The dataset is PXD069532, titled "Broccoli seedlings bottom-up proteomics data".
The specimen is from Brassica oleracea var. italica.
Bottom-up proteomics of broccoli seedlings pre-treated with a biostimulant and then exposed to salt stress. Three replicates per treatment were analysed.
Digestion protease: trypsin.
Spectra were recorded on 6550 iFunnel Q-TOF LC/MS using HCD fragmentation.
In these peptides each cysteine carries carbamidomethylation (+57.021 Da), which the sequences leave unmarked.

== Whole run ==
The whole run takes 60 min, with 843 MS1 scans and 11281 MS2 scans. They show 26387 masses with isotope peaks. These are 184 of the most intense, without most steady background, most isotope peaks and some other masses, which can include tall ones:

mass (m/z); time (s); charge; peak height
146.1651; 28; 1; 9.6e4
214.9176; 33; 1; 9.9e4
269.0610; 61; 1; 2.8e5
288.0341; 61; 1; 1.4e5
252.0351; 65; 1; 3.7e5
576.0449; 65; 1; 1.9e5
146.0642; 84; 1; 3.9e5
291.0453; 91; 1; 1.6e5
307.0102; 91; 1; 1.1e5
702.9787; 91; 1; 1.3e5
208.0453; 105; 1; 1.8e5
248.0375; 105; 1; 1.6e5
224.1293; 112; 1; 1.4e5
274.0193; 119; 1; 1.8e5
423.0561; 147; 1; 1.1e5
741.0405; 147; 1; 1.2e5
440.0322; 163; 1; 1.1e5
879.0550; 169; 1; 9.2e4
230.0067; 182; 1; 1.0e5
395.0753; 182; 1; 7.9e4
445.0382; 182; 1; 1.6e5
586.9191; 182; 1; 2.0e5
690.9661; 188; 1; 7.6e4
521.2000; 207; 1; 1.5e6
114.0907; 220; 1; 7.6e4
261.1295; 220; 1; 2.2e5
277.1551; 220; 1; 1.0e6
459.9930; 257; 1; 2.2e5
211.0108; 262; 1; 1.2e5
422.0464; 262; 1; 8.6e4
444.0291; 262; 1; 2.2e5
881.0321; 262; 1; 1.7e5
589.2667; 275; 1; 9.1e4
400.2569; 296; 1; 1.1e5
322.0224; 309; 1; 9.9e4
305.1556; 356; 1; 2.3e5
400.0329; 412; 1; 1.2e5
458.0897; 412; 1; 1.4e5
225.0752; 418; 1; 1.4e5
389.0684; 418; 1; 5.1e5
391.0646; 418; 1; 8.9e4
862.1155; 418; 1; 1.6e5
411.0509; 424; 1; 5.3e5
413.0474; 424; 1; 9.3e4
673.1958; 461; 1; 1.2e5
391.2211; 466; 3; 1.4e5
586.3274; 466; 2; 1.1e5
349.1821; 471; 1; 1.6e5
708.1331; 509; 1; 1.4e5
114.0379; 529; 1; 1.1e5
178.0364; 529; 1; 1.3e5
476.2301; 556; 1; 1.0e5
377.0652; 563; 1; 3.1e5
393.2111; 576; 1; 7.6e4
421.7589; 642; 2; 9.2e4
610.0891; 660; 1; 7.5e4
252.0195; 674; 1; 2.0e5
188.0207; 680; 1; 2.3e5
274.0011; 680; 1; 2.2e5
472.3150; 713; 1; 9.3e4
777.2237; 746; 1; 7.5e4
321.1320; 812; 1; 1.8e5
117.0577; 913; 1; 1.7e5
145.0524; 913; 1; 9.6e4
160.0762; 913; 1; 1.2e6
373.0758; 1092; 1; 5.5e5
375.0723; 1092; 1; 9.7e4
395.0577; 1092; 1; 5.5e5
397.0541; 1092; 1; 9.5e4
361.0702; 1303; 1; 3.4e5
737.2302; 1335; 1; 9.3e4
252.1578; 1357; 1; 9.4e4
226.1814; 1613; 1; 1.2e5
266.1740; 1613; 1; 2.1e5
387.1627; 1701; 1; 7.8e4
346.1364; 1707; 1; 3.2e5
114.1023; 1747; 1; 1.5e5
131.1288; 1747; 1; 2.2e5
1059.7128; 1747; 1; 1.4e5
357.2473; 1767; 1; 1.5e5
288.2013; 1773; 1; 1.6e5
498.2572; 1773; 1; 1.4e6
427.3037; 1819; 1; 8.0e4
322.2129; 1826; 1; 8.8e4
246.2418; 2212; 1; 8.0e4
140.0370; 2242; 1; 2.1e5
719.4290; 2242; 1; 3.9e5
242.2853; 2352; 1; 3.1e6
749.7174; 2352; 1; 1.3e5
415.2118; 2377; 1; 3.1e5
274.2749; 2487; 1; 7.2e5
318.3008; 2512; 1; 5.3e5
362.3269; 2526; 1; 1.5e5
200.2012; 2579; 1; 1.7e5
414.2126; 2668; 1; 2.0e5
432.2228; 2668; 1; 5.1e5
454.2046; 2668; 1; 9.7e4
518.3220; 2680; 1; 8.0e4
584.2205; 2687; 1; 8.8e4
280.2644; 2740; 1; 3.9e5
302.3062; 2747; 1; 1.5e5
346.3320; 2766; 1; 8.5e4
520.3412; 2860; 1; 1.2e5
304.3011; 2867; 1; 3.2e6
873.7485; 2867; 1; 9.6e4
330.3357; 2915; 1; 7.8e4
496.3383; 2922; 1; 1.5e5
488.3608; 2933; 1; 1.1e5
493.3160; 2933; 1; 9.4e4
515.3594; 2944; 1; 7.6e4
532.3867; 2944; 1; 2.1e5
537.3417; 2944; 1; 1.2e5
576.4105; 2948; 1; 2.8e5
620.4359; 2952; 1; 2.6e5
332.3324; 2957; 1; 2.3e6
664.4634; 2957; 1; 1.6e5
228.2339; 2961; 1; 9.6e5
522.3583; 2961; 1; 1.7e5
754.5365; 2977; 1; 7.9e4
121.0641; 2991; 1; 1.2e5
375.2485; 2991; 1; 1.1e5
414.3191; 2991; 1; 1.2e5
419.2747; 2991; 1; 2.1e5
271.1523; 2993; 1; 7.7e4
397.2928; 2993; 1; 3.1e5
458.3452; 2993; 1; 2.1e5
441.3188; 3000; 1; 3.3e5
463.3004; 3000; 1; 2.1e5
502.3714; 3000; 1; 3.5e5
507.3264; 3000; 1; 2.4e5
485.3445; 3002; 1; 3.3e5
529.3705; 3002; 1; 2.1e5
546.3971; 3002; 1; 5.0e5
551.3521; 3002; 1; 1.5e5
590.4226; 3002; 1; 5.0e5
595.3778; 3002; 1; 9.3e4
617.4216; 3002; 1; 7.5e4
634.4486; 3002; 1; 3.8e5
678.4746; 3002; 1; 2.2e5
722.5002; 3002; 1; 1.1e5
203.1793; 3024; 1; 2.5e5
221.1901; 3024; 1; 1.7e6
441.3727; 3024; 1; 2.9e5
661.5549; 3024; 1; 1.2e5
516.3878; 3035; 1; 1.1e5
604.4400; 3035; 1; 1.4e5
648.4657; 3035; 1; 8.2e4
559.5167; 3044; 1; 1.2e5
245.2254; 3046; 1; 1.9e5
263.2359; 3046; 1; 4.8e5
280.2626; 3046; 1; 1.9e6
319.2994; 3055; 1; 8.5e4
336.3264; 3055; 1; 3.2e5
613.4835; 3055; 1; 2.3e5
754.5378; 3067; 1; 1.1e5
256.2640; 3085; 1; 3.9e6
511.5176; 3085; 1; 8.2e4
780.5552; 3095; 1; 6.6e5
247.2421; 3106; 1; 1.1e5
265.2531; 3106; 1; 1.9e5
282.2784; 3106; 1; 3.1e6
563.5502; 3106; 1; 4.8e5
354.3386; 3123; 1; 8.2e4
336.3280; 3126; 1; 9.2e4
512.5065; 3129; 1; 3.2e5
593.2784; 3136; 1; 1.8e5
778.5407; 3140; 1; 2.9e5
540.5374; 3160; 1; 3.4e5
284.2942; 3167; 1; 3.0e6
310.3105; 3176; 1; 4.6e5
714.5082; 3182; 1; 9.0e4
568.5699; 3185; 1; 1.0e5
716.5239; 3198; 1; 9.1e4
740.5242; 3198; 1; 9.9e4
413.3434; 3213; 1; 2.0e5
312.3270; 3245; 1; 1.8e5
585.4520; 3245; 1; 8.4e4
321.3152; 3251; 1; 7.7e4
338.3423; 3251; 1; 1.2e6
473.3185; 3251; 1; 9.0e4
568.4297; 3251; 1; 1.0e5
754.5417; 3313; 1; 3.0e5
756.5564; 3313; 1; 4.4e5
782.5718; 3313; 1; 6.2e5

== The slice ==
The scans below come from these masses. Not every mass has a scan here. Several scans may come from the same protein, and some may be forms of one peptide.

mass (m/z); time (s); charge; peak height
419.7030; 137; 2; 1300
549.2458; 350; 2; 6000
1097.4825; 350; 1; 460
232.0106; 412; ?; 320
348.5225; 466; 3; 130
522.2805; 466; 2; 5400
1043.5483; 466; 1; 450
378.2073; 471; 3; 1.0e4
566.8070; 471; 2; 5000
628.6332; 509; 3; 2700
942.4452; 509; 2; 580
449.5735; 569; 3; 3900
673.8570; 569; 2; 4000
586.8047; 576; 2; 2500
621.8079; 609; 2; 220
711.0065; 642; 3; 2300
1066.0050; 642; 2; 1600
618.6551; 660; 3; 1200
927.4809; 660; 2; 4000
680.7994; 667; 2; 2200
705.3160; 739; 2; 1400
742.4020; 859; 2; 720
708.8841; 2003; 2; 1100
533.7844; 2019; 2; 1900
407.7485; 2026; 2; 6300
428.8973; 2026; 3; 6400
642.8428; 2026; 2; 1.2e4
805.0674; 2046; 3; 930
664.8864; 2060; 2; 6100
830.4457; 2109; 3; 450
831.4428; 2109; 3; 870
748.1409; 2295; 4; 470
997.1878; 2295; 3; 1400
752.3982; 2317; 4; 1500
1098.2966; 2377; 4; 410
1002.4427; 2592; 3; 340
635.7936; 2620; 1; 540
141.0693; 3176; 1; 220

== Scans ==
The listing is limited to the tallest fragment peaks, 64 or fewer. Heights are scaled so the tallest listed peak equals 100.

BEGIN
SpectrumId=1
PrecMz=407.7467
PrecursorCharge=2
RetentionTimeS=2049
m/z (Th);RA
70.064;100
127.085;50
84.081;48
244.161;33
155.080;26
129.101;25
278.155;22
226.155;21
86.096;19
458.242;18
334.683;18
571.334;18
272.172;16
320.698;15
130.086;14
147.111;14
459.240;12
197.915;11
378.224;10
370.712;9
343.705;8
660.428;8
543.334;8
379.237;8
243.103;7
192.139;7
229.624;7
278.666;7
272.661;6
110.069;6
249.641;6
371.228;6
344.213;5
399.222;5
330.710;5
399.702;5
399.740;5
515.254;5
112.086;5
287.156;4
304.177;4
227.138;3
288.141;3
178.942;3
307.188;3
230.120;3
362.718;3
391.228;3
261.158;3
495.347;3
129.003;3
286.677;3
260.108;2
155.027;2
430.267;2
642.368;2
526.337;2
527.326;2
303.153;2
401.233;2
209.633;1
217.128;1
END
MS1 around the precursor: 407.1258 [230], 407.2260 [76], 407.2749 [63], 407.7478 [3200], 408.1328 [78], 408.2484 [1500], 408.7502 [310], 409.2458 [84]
Identified fragments: -
Hits: unidentified

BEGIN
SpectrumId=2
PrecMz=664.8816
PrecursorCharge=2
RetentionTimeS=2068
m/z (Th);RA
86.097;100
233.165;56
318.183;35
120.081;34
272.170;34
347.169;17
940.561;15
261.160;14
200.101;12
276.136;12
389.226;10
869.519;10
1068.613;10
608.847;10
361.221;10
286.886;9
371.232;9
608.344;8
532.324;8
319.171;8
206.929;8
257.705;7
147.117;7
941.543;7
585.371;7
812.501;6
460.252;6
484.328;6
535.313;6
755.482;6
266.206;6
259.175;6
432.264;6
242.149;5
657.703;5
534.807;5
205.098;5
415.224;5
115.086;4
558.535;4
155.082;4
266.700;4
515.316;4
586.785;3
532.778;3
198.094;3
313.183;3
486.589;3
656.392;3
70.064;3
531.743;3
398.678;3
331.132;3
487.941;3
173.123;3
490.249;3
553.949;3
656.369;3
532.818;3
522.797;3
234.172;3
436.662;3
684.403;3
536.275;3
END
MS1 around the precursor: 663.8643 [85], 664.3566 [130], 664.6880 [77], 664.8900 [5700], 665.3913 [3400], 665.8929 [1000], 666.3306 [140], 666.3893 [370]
Identified fragments: {"y2": 272.170, "y4": 484.328, "y5": 585.371, "y7": 755.482, "y8": 812.501, "y9": 869.519, "y10": 940.561, "y12": 1068.613, "y12^2+": 534.807, "y13^2+": 608.344, "b2": 261.160, "b3": 318.183, "b4": 389.226, "b5": 460.252, "a2": 233.165, "a4": 361.221, "a5": 432.264, "precursor-NH3^2+": 656.369, "int(GAA)": 200.101, "int(FG)": 205.098, "int(FGA)": 276.136, "int(FGAA)": 347.169, "imm P": 70.064, "imm L/I": 86.097, "imm F": 120.081, "y12^2+ isotope": 535.313, "y13^2+ isotope": 608.847}
Hits: {"IFGAAGGGLTLVPR": "99%"}

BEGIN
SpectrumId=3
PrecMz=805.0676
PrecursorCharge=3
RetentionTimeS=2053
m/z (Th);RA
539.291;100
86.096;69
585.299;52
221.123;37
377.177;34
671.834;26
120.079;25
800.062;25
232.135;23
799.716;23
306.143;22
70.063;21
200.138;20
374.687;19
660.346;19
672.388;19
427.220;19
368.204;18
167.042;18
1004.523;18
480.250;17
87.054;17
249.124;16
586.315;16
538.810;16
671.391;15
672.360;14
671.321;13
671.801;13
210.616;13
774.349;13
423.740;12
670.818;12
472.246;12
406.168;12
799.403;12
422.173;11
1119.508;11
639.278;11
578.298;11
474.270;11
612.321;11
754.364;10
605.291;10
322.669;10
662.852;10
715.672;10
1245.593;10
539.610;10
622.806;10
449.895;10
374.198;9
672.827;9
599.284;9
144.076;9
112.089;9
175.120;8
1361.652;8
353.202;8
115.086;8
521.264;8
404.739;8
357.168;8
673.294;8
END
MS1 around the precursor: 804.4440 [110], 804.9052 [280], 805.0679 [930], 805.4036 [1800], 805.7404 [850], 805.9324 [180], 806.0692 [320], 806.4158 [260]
Identified fragments: {"y1": 175.120, "y4": 474.270, "y5": 660.346, "y10^2+": 585.299, "b3": 368.204, "b5": 612.321, "b8^2+": 480.250, "b11^2+": 622.806, "y14-H2O^2+": 754.364, "a1": 87.054, "precursor-NH3^3+": 799.403, "imm P": 70.063, "imm L/I": 86.096, "imm F": 120.079}
Hits: {"NPRPFYLAGNNPQGQVWIEGR": "90%"}

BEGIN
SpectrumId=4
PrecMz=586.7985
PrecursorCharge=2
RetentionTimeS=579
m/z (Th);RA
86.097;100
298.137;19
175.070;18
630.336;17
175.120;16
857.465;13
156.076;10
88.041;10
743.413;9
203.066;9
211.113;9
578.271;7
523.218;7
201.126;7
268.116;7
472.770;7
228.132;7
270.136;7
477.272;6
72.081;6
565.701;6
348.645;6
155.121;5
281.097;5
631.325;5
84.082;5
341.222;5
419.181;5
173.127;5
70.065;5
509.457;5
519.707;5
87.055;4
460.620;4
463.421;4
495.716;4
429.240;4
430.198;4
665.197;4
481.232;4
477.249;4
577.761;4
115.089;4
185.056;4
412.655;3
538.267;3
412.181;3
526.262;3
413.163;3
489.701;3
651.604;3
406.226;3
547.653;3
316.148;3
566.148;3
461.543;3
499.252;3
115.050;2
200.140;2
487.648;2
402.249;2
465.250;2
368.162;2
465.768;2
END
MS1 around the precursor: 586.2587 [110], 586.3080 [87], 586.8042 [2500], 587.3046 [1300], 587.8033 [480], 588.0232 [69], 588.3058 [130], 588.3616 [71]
Identified fragments: {"y1": 175.120, "y3": 402.249, "y5": 630.336, "y6": 743.413, "y7": 857.465, "y7^2+": 429.240, "b2": 203.066, "b3": 316.148, "b4": 430.198, "y8-NH3^2+": 477.272, "b2-H2O": 185.056, "b3-H2O": 298.137, "b4-H2O": 412.181, "b4-NH3": 413.163, "b5-NH3": 526.262, "a1": 88.041, "a2": 175.070, "int(SL)": 201.126, "int(LNL)": 341.222, "imm V": 72.081, "imm L/I": 86.097, "imm N": 87.055}
Hits: {"DSLNLNNQVR": "98%"}

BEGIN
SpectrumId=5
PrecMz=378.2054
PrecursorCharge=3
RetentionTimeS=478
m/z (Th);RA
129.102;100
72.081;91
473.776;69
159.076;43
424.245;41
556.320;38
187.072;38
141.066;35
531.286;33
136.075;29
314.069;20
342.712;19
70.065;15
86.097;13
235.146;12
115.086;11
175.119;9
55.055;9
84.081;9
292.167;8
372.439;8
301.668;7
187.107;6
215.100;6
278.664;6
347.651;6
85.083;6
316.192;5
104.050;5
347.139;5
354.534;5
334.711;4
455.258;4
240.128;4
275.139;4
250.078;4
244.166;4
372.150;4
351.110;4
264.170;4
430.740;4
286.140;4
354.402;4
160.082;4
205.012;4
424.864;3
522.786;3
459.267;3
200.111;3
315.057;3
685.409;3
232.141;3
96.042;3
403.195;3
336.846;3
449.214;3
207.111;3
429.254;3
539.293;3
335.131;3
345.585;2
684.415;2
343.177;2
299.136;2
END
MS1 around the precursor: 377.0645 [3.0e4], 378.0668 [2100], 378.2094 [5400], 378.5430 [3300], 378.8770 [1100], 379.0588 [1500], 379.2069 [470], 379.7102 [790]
Identified fragments: {"y1": 175.119, "y2": 232.141, "y4": 459.267, "y5": 556.320, "y5^2+": 278.664, "y6": 684.415, "y6^2+": 342.712, "y7^2+": 424.245, "y8^2+": 473.776, "y9^2+": 531.286, "b2": 187.072, "b3": 286.140, "y5-NH3": 539.293, "a2": 159.076, "int(YK-CO)": 264.170, "int(YK)": 292.167, "imm P": 70.065, "imm V": 72.081, "imm K-NH3": 84.081, "imm L/I": 86.097, "imm Y": 136.075}
Hits: {"ADVYKPNLGR": "99%"}

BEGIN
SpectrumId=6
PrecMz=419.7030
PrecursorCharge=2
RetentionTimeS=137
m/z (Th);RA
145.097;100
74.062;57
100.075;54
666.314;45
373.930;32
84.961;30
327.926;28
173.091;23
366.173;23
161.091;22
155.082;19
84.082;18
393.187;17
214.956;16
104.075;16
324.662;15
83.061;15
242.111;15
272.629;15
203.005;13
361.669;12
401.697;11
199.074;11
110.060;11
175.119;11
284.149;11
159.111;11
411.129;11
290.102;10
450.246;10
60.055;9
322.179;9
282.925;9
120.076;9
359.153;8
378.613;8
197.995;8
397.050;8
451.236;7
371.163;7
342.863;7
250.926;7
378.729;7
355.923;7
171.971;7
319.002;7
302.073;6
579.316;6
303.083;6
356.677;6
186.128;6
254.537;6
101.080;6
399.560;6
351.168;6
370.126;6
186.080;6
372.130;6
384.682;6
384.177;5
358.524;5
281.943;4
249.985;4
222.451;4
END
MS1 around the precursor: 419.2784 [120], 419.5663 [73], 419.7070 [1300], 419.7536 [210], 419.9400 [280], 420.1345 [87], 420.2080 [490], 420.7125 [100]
Identified fragments: {"y1": 175.119, "y3": 450.246, "y5": 666.314, "b2": 173.091, "y5-H2O^2+": 324.662, "b2-H2O": 155.082, "b3-H2O": 242.111, "b4-H2O": 371.163, "a2": 145.097}
Hits: {"ATSEQFR": "75%"}

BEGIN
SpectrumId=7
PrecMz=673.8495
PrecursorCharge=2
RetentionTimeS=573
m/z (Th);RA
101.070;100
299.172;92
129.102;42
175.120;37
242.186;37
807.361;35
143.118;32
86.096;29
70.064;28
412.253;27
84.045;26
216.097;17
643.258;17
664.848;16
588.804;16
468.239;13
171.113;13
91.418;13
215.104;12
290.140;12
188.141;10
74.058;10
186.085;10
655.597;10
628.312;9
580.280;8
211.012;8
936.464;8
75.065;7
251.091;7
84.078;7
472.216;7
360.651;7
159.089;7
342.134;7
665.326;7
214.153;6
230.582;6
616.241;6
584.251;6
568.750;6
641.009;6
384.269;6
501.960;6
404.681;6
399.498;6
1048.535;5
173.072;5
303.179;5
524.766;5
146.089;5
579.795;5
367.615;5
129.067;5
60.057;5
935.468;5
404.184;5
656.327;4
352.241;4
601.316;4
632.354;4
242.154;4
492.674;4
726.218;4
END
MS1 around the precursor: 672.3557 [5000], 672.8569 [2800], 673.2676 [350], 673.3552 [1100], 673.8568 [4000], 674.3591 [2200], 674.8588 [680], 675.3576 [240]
Identified fragments: {"y1": 175.120, "y6": 807.361, "y6^2+": 404.184, "y7": 935.468, "y7^2+": 468.239, "y8": 1048.535, "y8^2+": 524.766, "y9^2+": 588.804, "b2": 171.113, "b3": 299.172, "b4": 412.253, "y9-H2O^2+": 579.795, "y9-NH3^2+": 580.280, "a2": 143.118, "precursor-H2O^2+": 664.848, "int(LK)": 242.186, "imm P": 70.064, "imm E-H2O": 84.045, "imm L/I": 86.096, "imm Q": 101.070}
Hits: {"GLQLKPQYEDR": "95%"}

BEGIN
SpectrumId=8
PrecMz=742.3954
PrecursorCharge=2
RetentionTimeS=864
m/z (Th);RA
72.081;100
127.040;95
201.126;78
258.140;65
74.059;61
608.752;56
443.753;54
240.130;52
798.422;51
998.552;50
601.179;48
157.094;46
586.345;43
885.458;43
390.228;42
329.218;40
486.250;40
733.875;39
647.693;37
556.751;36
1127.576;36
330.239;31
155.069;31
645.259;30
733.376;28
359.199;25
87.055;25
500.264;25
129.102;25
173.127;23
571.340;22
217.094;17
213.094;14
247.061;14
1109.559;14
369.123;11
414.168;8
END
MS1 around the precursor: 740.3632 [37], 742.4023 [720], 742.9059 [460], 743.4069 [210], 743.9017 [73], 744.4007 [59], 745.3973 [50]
Identified fragments: {"y4": 390.228, "y6": 586.345, "y8": 798.422, "y9": 885.458, "y11": 1127.576, "b3": 258.140, "b5": 486.250, "y11-H2O": 1109.559, "b3-H2O": 240.130, "a2": 173.127, "precursor-NH3^2+": 733.875, "int(GV)": 157.094, "imm V": 72.081, "imm T": 74.059}
Hits: {"VTGVEISPDPVVSGK": "98%"}

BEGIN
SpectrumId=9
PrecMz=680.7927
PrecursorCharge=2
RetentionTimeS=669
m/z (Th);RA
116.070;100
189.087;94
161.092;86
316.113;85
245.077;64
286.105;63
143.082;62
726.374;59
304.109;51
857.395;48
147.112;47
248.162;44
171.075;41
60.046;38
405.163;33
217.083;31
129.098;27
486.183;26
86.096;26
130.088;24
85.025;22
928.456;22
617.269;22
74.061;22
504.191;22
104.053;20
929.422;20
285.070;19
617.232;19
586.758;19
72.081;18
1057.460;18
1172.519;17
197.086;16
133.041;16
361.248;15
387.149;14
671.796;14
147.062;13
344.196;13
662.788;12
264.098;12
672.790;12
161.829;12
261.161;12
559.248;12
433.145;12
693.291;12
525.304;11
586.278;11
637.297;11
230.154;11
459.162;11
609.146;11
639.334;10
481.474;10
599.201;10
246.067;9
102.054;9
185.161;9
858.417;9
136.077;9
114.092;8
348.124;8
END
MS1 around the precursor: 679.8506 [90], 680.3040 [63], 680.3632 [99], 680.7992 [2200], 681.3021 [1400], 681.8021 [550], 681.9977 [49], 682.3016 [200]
Identified fragments: {"y1": 147.112, "y2": 248.162, "y3": 361.248, "y5": 639.334, "y6": 726.374, "y7": 857.395, "y8": 928.456, "y10": 1172.519, "y10^2+": 586.758, "b2": 189.087, "b3": 304.109, "b5": 504.191, "y1-NH3": 130.088, "y2-H2O": 230.154, "b2-H2O": 171.075, "b3-H2O": 286.105, "b5-H2O": 486.183, "b6-H2O": 617.232, "a2": 161.092, "precursor-H2O^2+": 671.796, "int(TD)": 217.083, "int(DE)": 245.077, "int(DEA)": 316.113, "imm T": 74.061, "imm L/I": 86.096, "imm E": 102.054, "imm M": 104.053, "imm Y": 136.077}
Hits: {"STDEAMSDYITK": "99%"}

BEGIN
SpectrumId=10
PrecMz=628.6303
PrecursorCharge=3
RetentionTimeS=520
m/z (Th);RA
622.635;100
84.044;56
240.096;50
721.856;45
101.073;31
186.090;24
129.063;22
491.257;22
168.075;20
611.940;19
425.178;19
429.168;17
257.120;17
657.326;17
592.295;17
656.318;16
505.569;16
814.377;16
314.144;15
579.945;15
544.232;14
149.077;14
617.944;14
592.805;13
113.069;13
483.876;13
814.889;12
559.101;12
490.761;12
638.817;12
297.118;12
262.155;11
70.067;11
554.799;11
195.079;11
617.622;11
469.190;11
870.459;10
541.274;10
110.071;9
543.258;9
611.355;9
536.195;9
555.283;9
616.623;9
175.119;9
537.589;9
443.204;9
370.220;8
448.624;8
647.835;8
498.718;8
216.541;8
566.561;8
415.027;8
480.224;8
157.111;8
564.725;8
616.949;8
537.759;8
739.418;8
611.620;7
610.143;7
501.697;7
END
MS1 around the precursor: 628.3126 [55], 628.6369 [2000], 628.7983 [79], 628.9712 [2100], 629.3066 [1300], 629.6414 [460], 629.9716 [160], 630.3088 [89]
Identified fragments: {"y1": 175.119, "y2": 262.155, "y5": 611.355, "y6": 739.418, "y6^2+": 370.220, "y7": 870.459, "y10^2+": 592.295, "y12^2+": 721.856, "y14^2+": 814.377, "y14^3+": 543.258, "b2": 257.120, "b3": 314.144, "y8-H2O^2+": 490.761, "y8-NH3^2+": 491.257, "y9-NH3^2+": 555.283, "b2-NH3": 240.096, "b3-NH3": 297.118, "b4-NH3": 425.178, "precursor-H2O^3+": 622.635, "imm Q-NH3": 84.044, "imm H": 110.071}
Hits: {"QQGQMQGQQMQHVISR": "99%"}

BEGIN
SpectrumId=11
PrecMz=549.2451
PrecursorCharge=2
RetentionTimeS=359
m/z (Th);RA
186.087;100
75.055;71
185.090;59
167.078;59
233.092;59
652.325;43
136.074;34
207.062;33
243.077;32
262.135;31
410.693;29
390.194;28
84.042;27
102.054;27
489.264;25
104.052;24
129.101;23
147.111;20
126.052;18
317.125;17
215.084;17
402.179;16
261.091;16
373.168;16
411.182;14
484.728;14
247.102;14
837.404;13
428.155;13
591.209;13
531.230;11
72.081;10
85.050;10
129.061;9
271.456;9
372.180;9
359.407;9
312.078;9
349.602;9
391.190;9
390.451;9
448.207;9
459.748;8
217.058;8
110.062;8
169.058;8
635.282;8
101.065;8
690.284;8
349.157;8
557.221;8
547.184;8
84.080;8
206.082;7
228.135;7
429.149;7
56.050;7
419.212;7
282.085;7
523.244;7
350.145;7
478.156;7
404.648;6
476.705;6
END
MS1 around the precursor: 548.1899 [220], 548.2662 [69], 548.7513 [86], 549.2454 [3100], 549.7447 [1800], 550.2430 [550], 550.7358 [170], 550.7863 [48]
Identified fragments: {"y1": 147.111, "y2": 262.135, "y3": 390.194, "y4": 489.264, "y5": 652.325, "y7": 837.404, "y7^2+": 419.212, "y8^2+": 484.728, "b2": 261.091, "y1-H2O": 129.101, "y3-H2O": 372.180, "y3-NH3": 373.168, "y7-NH3^2+": 410.693, "b2-H2O": 243.077, "b4-H2O": 428.155, "b4-NH3": 429.149, "b5-H2O": 591.209, "b6-H2O": 690.284, "a1": 102.054, "a2": 233.092, "int(MGQ)": 317.125, "imm V": 72.081, "imm E-H2O": 84.042, "imm K-NH3": 84.080, "imm M": 104.052, "imm Y": 136.074}
Hits: {"EMGQYVQDK": "99%"}

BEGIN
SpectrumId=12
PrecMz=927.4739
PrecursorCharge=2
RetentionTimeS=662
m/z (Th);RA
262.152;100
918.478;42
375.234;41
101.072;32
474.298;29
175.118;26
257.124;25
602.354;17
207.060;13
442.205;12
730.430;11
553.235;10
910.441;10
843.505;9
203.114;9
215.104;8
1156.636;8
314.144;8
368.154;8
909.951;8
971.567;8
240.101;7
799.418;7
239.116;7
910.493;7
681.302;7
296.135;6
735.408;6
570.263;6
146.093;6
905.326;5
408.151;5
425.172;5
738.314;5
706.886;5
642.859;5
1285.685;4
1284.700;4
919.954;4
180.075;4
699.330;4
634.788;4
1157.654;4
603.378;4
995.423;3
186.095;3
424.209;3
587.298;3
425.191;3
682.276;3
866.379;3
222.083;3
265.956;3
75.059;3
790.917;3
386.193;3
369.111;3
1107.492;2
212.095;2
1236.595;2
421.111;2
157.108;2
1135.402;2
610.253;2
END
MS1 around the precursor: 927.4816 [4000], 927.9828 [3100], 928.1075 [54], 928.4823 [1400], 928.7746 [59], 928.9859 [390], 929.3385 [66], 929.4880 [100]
Identified fragments: {"y1": 175.118, "y2": 262.152, "y3": 375.234, "y4": 474.298, "y5": 602.354, "y6": 730.430, "y7": 843.505, "y8": 971.567, "y10": 1156.636, "y11": 1284.700, "y11^2+": 642.859, "y12^2+": 706.886, "y13^2+": 735.408, "y14^2+": 799.418, "b2": 257.124, "b4": 442.205, "b5": 570.263, "y1-H2O": 157.108, "y14-NH3^2+": 790.917, "b2-H2O": 239.116, "b2-NH3": 240.101, "b3-NH3": 368.154, "b4-NH3": 425.172, "b5-NH3": 553.235, "b6-NH3": 681.302, "b7-NH3": 738.314, "b8-NH3": 866.379, "a1": 101.072, "precursor-H2O^2+": 918.478, "int(QQG)": 314.144}
Hits: {"QQQGQQGQQLQQVISR": "99%"}

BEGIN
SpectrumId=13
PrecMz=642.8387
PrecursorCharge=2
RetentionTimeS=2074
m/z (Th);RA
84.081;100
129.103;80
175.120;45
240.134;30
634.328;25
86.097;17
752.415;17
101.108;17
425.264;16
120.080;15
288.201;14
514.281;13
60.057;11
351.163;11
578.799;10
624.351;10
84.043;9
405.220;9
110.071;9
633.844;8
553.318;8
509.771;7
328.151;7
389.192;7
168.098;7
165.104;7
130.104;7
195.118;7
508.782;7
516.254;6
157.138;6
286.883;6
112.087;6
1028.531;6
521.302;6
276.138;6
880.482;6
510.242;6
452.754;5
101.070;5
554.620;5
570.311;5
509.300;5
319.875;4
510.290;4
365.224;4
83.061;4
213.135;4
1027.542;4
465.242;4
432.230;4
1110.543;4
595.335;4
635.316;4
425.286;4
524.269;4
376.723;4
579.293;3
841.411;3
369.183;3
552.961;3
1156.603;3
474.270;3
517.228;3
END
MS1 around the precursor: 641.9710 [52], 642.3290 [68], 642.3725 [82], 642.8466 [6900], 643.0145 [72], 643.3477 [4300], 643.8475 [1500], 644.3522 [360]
Identified fragments: {"y1": 175.120, "y2": 288.201, "y3": 425.264, "y4": 553.318, "y5": 624.351, "y6": 752.415, "y7": 880.482, "y8": 1027.542, "y8^2+": 514.281, "y9": 1156.603, "y9^2+": 578.799, "b3": 405.220, "y7-NH3^2+": 432.230, "b2-H2O": 240.134, "b4-NH3": 516.254, "a1": 101.108, "precursor-H2O^2+": 633.844, "precursor-NH3^2+": 634.328, "imm E-H2O": 84.043, "imm K-NH3": 84.081, "imm L/I": 86.097, "imm Q": 101.070, "imm H": 110.071, "imm R-NH3": 112.087, "imm F": 120.080}
Hits: {"KEFQQAQHLR": "99%"}

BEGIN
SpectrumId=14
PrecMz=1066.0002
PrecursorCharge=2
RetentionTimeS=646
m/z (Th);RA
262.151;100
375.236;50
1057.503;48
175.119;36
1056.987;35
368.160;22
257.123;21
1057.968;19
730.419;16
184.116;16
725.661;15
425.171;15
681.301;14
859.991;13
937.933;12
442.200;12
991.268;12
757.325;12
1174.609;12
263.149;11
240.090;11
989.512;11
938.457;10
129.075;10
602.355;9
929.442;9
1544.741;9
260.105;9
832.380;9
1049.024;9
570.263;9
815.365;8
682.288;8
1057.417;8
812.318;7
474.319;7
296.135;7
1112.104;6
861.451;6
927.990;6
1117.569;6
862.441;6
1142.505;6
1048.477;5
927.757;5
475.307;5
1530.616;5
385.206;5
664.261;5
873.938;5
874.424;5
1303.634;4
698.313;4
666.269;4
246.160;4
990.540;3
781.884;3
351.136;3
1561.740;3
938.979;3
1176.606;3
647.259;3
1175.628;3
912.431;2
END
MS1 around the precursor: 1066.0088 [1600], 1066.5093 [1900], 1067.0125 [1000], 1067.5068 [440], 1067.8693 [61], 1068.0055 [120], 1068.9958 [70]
Identified fragments: {"y1": 175.119, "y2": 262.151, "y3": 375.236, "y5": 602.355, "y6": 730.419, "y7": 861.451, "y8": 989.512, "y9": 1117.569, "y10": 1174.609, "y13": 1561.740, "y15^2+": 873.938, "b2": 257.123, "b4": 442.200, "b5": 570.263, "b6": 698.313, "b10": 1142.505, "y13-NH3": 1544.741, "y16-NH3^2+": 929.442, "b3-NH3": 368.160, "b4-NH3": 425.171, "b6-NH3": 681.301, "precursor-H2O^2+": 1056.987, "precursor-NH3^2+": 1057.503, "int(QM)": 260.105}
Hits: {"QQQGQQMQGQQMQQVISR": "99%"}

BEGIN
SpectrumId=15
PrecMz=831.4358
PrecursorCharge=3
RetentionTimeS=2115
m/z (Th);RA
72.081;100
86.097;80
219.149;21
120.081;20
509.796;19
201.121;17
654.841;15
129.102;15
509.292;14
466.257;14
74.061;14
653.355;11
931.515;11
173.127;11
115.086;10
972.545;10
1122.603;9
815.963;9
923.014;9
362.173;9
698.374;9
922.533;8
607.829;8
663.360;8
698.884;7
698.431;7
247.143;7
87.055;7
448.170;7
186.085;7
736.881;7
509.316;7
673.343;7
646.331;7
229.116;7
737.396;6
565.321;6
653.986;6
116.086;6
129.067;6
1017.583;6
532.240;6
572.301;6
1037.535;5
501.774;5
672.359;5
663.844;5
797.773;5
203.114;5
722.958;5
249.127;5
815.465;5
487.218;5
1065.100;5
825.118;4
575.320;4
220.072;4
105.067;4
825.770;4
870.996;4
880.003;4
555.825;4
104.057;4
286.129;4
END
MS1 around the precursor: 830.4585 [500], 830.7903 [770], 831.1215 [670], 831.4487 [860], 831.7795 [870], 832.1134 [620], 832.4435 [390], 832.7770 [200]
Identified fragments: {"y1^2+": 74.061, "y9": 931.515, "y9^2+": 466.257, "y10^2+": 501.774, "y11^2+": 575.320, "b2": 229.116, "b11^2+": 572.301, "b13^2+": 672.359, "y1-H2O": 129.102, "b13-H2O^2+": 663.360, "b13-NH3^2+": 663.844, "b14-H2O^2+": 736.881, "a2": 201.121, "precursor-NH3^3+": 825.770, "int(TF)": 249.127, "imm V": 72.081, "imm L/I": 86.097, "imm F": 120.081}
Hits: {"VETGMLKPGMVVTFAPSGLTTEVK": "90%"}

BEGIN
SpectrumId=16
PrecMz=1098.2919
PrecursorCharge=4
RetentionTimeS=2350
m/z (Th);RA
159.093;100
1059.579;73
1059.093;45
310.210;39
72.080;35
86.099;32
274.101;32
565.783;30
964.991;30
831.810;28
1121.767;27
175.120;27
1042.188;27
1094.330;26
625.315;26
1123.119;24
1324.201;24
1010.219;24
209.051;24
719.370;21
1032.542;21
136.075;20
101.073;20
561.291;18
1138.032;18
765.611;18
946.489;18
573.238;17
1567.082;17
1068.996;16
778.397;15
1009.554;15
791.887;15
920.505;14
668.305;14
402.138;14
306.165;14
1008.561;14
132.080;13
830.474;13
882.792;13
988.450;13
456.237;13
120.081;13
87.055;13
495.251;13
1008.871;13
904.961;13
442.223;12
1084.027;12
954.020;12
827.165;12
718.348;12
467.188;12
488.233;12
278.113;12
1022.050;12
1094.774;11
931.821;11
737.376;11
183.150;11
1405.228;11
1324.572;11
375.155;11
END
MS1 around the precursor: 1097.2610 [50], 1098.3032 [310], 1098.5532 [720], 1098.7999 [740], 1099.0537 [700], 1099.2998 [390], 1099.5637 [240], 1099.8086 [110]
Identified fragments: {"y1": 175.120, "y17^2+": 954.020, "y19^2+": 1059.093, "y20^2+": 1123.119, "b3": 274.101, "b4": 375.155, "b5": 488.233, "b12^2+": 561.291, "b13^2+": 625.315, "b14^2+": 718.348, "b15^2+": 791.887, "int(PLV)": 310.210, "imm V": 72.080, "imm L/I": 86.099, "imm N": 87.055, "imm F": 120.081, "imm Y": 136.075, "imm W": 159.093}
Hits: {"TGDTIATHPGVAQWFYNDGNQPLVIVSVLDLASHQNQLDR": "90%"}

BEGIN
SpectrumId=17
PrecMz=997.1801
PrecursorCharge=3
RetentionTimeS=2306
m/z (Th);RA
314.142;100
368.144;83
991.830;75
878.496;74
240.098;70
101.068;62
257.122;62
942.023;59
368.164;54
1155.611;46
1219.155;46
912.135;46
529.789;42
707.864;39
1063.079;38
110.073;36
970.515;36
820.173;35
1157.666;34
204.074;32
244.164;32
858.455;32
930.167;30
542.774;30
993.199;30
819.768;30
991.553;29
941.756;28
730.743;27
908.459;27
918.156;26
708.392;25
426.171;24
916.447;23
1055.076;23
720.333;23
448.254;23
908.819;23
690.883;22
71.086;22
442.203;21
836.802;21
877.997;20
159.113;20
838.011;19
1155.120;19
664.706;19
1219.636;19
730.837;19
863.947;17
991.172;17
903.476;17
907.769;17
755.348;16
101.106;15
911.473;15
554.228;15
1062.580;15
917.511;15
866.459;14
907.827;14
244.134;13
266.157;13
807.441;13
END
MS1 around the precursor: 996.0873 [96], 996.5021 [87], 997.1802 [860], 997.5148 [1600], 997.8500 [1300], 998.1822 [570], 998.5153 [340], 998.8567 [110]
Identified fragments: {"y2": 244.164, "y8^2+": 448.254, "y9^2+": 529.789, "y15^2+": 877.997, "y16^2+": 942.023, "y18^2+": 1062.580, "y20^2+": 1155.120, "y21^2+": 1219.155, "b2": 240.098, "precursor-H2O^3+": 991.172, "imm K": 101.106, "imm H": 110.073}
Hits: {"(-17.03)-QQQGQQGQQLQQVISRIYQTATHLPK": "90%"}

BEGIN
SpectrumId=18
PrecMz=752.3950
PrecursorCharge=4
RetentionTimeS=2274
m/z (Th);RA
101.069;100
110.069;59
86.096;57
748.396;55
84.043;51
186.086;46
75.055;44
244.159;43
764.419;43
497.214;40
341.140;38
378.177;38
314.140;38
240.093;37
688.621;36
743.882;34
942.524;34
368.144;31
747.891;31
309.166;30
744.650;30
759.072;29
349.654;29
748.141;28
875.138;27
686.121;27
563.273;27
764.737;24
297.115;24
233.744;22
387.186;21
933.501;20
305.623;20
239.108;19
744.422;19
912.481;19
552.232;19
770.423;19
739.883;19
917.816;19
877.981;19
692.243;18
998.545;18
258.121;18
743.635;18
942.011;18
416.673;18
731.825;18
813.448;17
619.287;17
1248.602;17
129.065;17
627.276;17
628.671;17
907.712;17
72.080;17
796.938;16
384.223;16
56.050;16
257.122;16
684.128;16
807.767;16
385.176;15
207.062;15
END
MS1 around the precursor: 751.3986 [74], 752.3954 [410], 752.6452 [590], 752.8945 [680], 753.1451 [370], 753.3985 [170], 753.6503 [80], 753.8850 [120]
Against scan 17, this peptide measures about 17.03 Da heavier. The peaks in common include that scan's y2, y15^2+ and y16^2+.
Identified fragments: {"y2": 244.159, "y7^2+": 384.223, "y13^2+": 764.419, "y15^2+": 877.981, "y16^2+": 942.011, "y17^2+": 998.545, "y20^3+": 770.423, "b2": 257.122, "b3": 385.176, "y16-NH3^2+": 933.501, "b2-H2O": 239.108, "b2-NH3": 240.093, "b22-NH3^2+": 1248.602, "a1": 101.069, "precursor-H2O^4+": 747.891, "precursor-NH3^4+": 748.141, "int(QQG)": 314.140, "imm V": 72.080, "imm Q-NH3": 84.043, "imm L/I": 86.096, "imm H": 110.069, "precursor-NH3^4+ isotope": 748.396}
Hits: {"QQQGQQGQQLQQVISRIYQTATHLPK": "60%"}

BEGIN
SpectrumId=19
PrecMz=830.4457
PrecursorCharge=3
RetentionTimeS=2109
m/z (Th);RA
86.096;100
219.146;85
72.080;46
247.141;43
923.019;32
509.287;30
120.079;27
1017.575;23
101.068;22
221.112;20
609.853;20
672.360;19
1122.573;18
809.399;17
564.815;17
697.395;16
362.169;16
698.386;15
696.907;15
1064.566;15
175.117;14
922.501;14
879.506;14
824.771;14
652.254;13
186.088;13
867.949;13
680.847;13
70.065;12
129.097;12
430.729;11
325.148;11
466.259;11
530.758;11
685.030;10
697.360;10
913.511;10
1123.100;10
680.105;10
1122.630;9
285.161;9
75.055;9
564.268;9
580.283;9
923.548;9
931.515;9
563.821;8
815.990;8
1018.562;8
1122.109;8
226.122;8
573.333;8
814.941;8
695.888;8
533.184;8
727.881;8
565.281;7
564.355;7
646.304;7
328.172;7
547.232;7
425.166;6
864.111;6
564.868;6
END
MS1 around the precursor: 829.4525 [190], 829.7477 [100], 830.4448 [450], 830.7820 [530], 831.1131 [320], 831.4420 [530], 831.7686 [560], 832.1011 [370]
Identified fragments: {"y1": 175.117, "y9": 1017.575, "y9^2+": 509.287, "y17^2+": 922.501, "y21^2+": 1122.109, "b2": 247.141, "b3": 362.169, "b6": 646.304, "y17-H2O^2+": 913.511, "a2": 219.146, "precursor-NH3^3+": 824.771, "int(GQ)": 186.088, "imm P": 70.065, "imm V": 72.080, "imm L/I": 86.096, "imm F": 120.079}
Hits: {"VFDGQVSQGQLLSIPQGFSVVKR": "60%"}

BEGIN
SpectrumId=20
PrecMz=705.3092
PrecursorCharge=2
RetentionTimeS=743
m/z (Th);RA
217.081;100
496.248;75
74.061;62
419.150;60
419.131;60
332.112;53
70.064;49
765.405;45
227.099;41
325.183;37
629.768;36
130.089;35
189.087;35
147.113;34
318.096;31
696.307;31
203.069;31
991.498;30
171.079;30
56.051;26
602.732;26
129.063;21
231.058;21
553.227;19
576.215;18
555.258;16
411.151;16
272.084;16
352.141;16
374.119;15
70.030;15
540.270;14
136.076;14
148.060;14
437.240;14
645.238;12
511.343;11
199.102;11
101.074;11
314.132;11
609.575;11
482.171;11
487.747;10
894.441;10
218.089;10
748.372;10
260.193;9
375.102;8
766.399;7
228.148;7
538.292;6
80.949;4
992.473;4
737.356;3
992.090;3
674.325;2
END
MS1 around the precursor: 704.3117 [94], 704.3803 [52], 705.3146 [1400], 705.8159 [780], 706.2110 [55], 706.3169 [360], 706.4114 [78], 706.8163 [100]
Identified fragments: {"y1": 147.113, "y4": 555.258, "y6": 765.405, "y7": 894.441, "y8": 991.498, "y8^2+": 496.248, "b2": 217.081, "b3": 332.112, "b6": 645.238, "y1-NH3": 130.089, "y6-NH3": 748.372, "a1": 74.061, "a2": 189.087, "precursor-H2O^2+": 696.307, "int(DDS)": 318.096, "int(PEPI)": 437.240, "imm P": 70.064, "imm Y": 136.076}
Hits: {"TDDSPEPINYMK": "95%"}

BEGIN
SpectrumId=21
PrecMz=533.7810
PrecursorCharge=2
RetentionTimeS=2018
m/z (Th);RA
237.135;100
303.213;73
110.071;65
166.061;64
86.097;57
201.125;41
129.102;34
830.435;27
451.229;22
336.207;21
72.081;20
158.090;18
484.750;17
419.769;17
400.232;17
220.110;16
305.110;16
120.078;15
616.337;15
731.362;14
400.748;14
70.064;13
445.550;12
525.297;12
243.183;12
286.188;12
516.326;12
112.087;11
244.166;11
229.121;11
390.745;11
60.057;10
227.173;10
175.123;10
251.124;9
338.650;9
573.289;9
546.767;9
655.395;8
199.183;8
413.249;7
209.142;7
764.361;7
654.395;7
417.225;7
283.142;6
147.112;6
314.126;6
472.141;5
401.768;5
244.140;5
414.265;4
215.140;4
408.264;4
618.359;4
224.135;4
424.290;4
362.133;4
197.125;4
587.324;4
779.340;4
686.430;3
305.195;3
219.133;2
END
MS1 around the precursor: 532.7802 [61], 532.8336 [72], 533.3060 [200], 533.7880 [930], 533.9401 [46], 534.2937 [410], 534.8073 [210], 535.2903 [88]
Identified fragments: {"y2": 303.213, "y5": 616.337, "y6": 731.362, "y7": 830.435, "b2": 237.135, "b3": 336.207, "b4": 451.229, "b7": 764.361, "y1-NH3": 158.090, "y2-NH3": 286.188, "y3-H2O": 400.232, "a2": 209.142, "imm P": 70.064, "imm V": 72.081, "imm H": 110.071, "imm R-NH3": 112.087}
Hits: {"VHVDPTDKR": "90%"}

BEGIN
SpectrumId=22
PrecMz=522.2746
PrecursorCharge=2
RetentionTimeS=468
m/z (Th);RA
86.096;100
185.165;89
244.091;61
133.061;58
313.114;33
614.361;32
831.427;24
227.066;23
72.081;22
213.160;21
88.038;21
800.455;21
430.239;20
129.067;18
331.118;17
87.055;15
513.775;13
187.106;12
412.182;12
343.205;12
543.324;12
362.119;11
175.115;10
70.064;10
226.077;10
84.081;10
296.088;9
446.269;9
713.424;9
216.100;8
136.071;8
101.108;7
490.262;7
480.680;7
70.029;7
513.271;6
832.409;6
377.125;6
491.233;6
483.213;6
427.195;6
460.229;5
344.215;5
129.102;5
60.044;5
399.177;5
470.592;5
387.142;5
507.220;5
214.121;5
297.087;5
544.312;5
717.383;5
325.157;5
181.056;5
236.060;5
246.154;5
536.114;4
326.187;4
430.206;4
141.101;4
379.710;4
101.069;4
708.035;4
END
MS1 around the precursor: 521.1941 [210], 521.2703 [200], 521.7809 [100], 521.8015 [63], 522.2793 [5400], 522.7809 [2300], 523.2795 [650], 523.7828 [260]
Identified fragments: {"y1": 175.115, "y2": 246.154, "y3": 343.205, "y4": 430.239, "y5": 543.324, "y6": 614.361, "y7": 713.424, "y8": 800.455, "b2": 244.091, "b3": 331.118, "b2-H2O": 226.077, "b2-NH3": 227.066, "b3-H2O": 313.114, "b4-H2O": 412.182, "b5-H2O": 483.213, "a1": 88.038, "precursor-H2O^2+": 513.271, "int(SV)": 187.106, "imm S": 60.044, "imm P": 70.064, "imm V": 72.081, "imm L/I": 86.096, "imm Q": 101.069}
Hits: {"DQSVALSPAR": "99%"}

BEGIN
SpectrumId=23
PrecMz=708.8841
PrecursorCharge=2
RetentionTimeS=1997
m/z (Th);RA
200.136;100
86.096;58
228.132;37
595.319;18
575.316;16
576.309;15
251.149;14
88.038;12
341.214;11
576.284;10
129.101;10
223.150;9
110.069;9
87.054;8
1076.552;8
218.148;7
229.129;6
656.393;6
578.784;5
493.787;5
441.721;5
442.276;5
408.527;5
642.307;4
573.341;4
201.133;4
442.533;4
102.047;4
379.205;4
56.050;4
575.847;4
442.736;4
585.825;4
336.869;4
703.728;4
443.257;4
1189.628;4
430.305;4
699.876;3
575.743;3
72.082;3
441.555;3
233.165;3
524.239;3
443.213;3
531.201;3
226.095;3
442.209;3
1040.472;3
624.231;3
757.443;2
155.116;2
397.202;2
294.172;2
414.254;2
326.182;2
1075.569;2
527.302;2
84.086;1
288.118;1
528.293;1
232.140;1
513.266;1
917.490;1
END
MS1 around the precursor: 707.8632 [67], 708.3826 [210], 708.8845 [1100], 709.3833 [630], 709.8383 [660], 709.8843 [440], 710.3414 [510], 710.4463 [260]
Identified fragments: {"y2": 218.148, "y4": 430.305, "y6": 656.393, "y7": 757.443, "y10": 1076.552, "y11": 1189.628, "y11^2+": 595.319, "b2": 228.132, "b3": 341.214, "b5": 513.266, "y1-H2O": 129.101, "b6-H2O": 642.307, "a1": 87.054, "a2": 200.136, "precursor-H2O^2+": 699.876, "imm V": 72.082, "imm L/I": 86.096}
Hits: {"NILN(+0.98)GFTPEVLAK": "98%"}

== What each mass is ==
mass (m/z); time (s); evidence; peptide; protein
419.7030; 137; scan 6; ATSEQFR (uncertain); 11S globulin (A0A3P6EW49), if the peptide is right
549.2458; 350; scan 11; EMGQYVQDK; Oleosin (A0A3P6DNC8)
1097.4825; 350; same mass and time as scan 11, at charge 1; EMGQYVQDK; Oleosin (A0A3P6DNC8)
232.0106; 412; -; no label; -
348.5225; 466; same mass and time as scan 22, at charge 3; DQSVALSPAR; HSP22
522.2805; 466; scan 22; DQSVALSPAR; HSP22
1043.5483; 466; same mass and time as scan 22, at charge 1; DQSVALSPAR; HSP22
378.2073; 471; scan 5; ADVYKPNLGR; 11S globulin (A0A3P6F8X0)
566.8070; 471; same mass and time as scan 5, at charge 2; ADVYKPNLGR; 11S globulin (A0A3P6F8X0)
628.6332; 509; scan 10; QQGQMQGQQMQHVISR; a variant or close relative of Bifunctional inhibitor/plant lipid transfer protein/seed storage helical domain-containing protein (A0A3P6GAV5)
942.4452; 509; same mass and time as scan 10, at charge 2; QQGQMQGQQMQHVISR; a variant or close relative of Bifunctional inhibitor/plant lipid transfer protein/seed storage helical domain-containing protein (A0A3P6GAV5)
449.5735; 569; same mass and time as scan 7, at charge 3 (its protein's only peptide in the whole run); GLQLKPQYEDR; Oleosin (A0A3P6DW75) (rests on one peptide)
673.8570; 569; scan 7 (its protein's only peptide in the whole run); GLQLKPQYEDR; Oleosin (A0A3P6DW75) (rests on one peptide)
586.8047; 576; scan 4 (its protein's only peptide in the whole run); DSLNLNNQVR; Uncharacterized protein (A0A3P6H3Z4) (rests on one peptide)
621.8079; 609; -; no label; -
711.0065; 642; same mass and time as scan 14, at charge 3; QQQGQQMQGQQMQQVISR; Bifunctional inhibitor/plant lipid transfer protein/seed storage helical domain-containing protein (A0A3P6A066)
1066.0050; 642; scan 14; QQQGQQMQGQQMQQVISR; Bifunctional inhibitor/plant lipid transfer protein/seed storage helical domain-containing protein (A0A3P6A066)
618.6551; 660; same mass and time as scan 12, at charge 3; QQQGQQGQQLQQVISR; Bifunctional inhibitor/plant lipid transfer protein/seed storage helical domain-containing protein (A0A3P6GAV5)
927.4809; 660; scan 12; QQQGQQGQQLQQVISR; Bifunctional inhibitor/plant lipid transfer protein/seed storage helical domain-containing protein (A0A3P6GAV5)
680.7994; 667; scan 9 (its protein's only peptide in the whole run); STDEAMSDYITK; ACB domain-containing protein (A0A3P6EWP9) (rests on one peptide)
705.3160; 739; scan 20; TDDSPEPINYMK; Bet v I/Major latex protein domain-containing protein (A0A3P6EEL4)
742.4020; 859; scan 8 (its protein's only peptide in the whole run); VTGVEISPDPVVSGK; MD-2-related lipid-recognition domain-containing protein (A0A3P6BJU8) (rests on one peptide)
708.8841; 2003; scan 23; NILN(+0.98)GFTPEVLAK; 11S globulin (A0A3P6EW49)
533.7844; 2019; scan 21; VHVDPTDKR; Oleosin (A0A3P6DNC8)
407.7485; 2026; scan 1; no label; -
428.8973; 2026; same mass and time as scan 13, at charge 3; KEFQQAQHLR; Bifunctional inhibitor/plant lipid transfer protein/seed storage helical domain-containing protein (A0A3P6GAV5)
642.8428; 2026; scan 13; KEFQQAQHLR; Bifunctional inhibitor/plant lipid transfer protein/seed storage helical domain-containing protein (A0A3P6GAV5)
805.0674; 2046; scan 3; NPRPFYLAGNNPQGQVWIEGR; 11S globulin (A0A3P6EW49)
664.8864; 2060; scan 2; IFGAAGGGLTLVPR; Uncharacterized protein (A0A3P6DF70)
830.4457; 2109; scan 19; VFDGQVSQGQLLSIPQGFSVVKR (uncertain); 11S globulin (A0A3P6EW49), if the peptide is right
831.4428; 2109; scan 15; VETGMLKPGMVVTFAPSGLTTEVK; Tr-type G domain-containing protein (A0A3P6F3H2)
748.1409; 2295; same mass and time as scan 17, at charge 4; (-17.03)-QQQGQQGQQLQQVISRIYQTATHLPK; Bifunctional inhibitor/plant lipid transfer protein/seed storage helical domain-containing protein (A0A3P6GAV5)
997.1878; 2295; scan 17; (-17.03)-QQQGQQGQQLQQVISRIYQTATHLPK; Bifunctional inhibitor/plant lipid transfer protein/seed storage helical domain-containing protein (A0A3P6GAV5)
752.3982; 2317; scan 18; QQQGQQGQQLQQVISRIYQTATHLPK (uncertain); Bifunctional inhibitor/plant lipid transfer protein/seed storage helical domain-containing protein (A0A3P6GAV5), if the peptide is right
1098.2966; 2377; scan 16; TGDTIATHPGVAQWFYNDGNQPLVIVSVLDLASHQNQLDR; 11S globulin (A0A3P6EW49)
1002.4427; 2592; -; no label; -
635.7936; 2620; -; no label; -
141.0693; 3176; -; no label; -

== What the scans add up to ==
- Scans 3, 16 and 23: 3 peptides of 11S globulin (BOLC7T43205H, A0A3P6EW49). These scans cover residues 174-234 and 241-253 of its 489 residues. Scans 6 and 19 may belong here too.
- Scans 10, 12, 13 and 17: 4 peptides of Bifunctional inhibitor/plant lipid transfer protein/seed storage helical domain-containing protein (BOLC1T03708H, A0A3P6GAV5) or of its close relatives. Scan 18 may belong here too.
- Scans 11 and 21: 2 peptides of Oleosin (BOLC9T53291H, A0A3P6DNC8). These scans cover residues 8-16 and 157-165 of its 188 residues.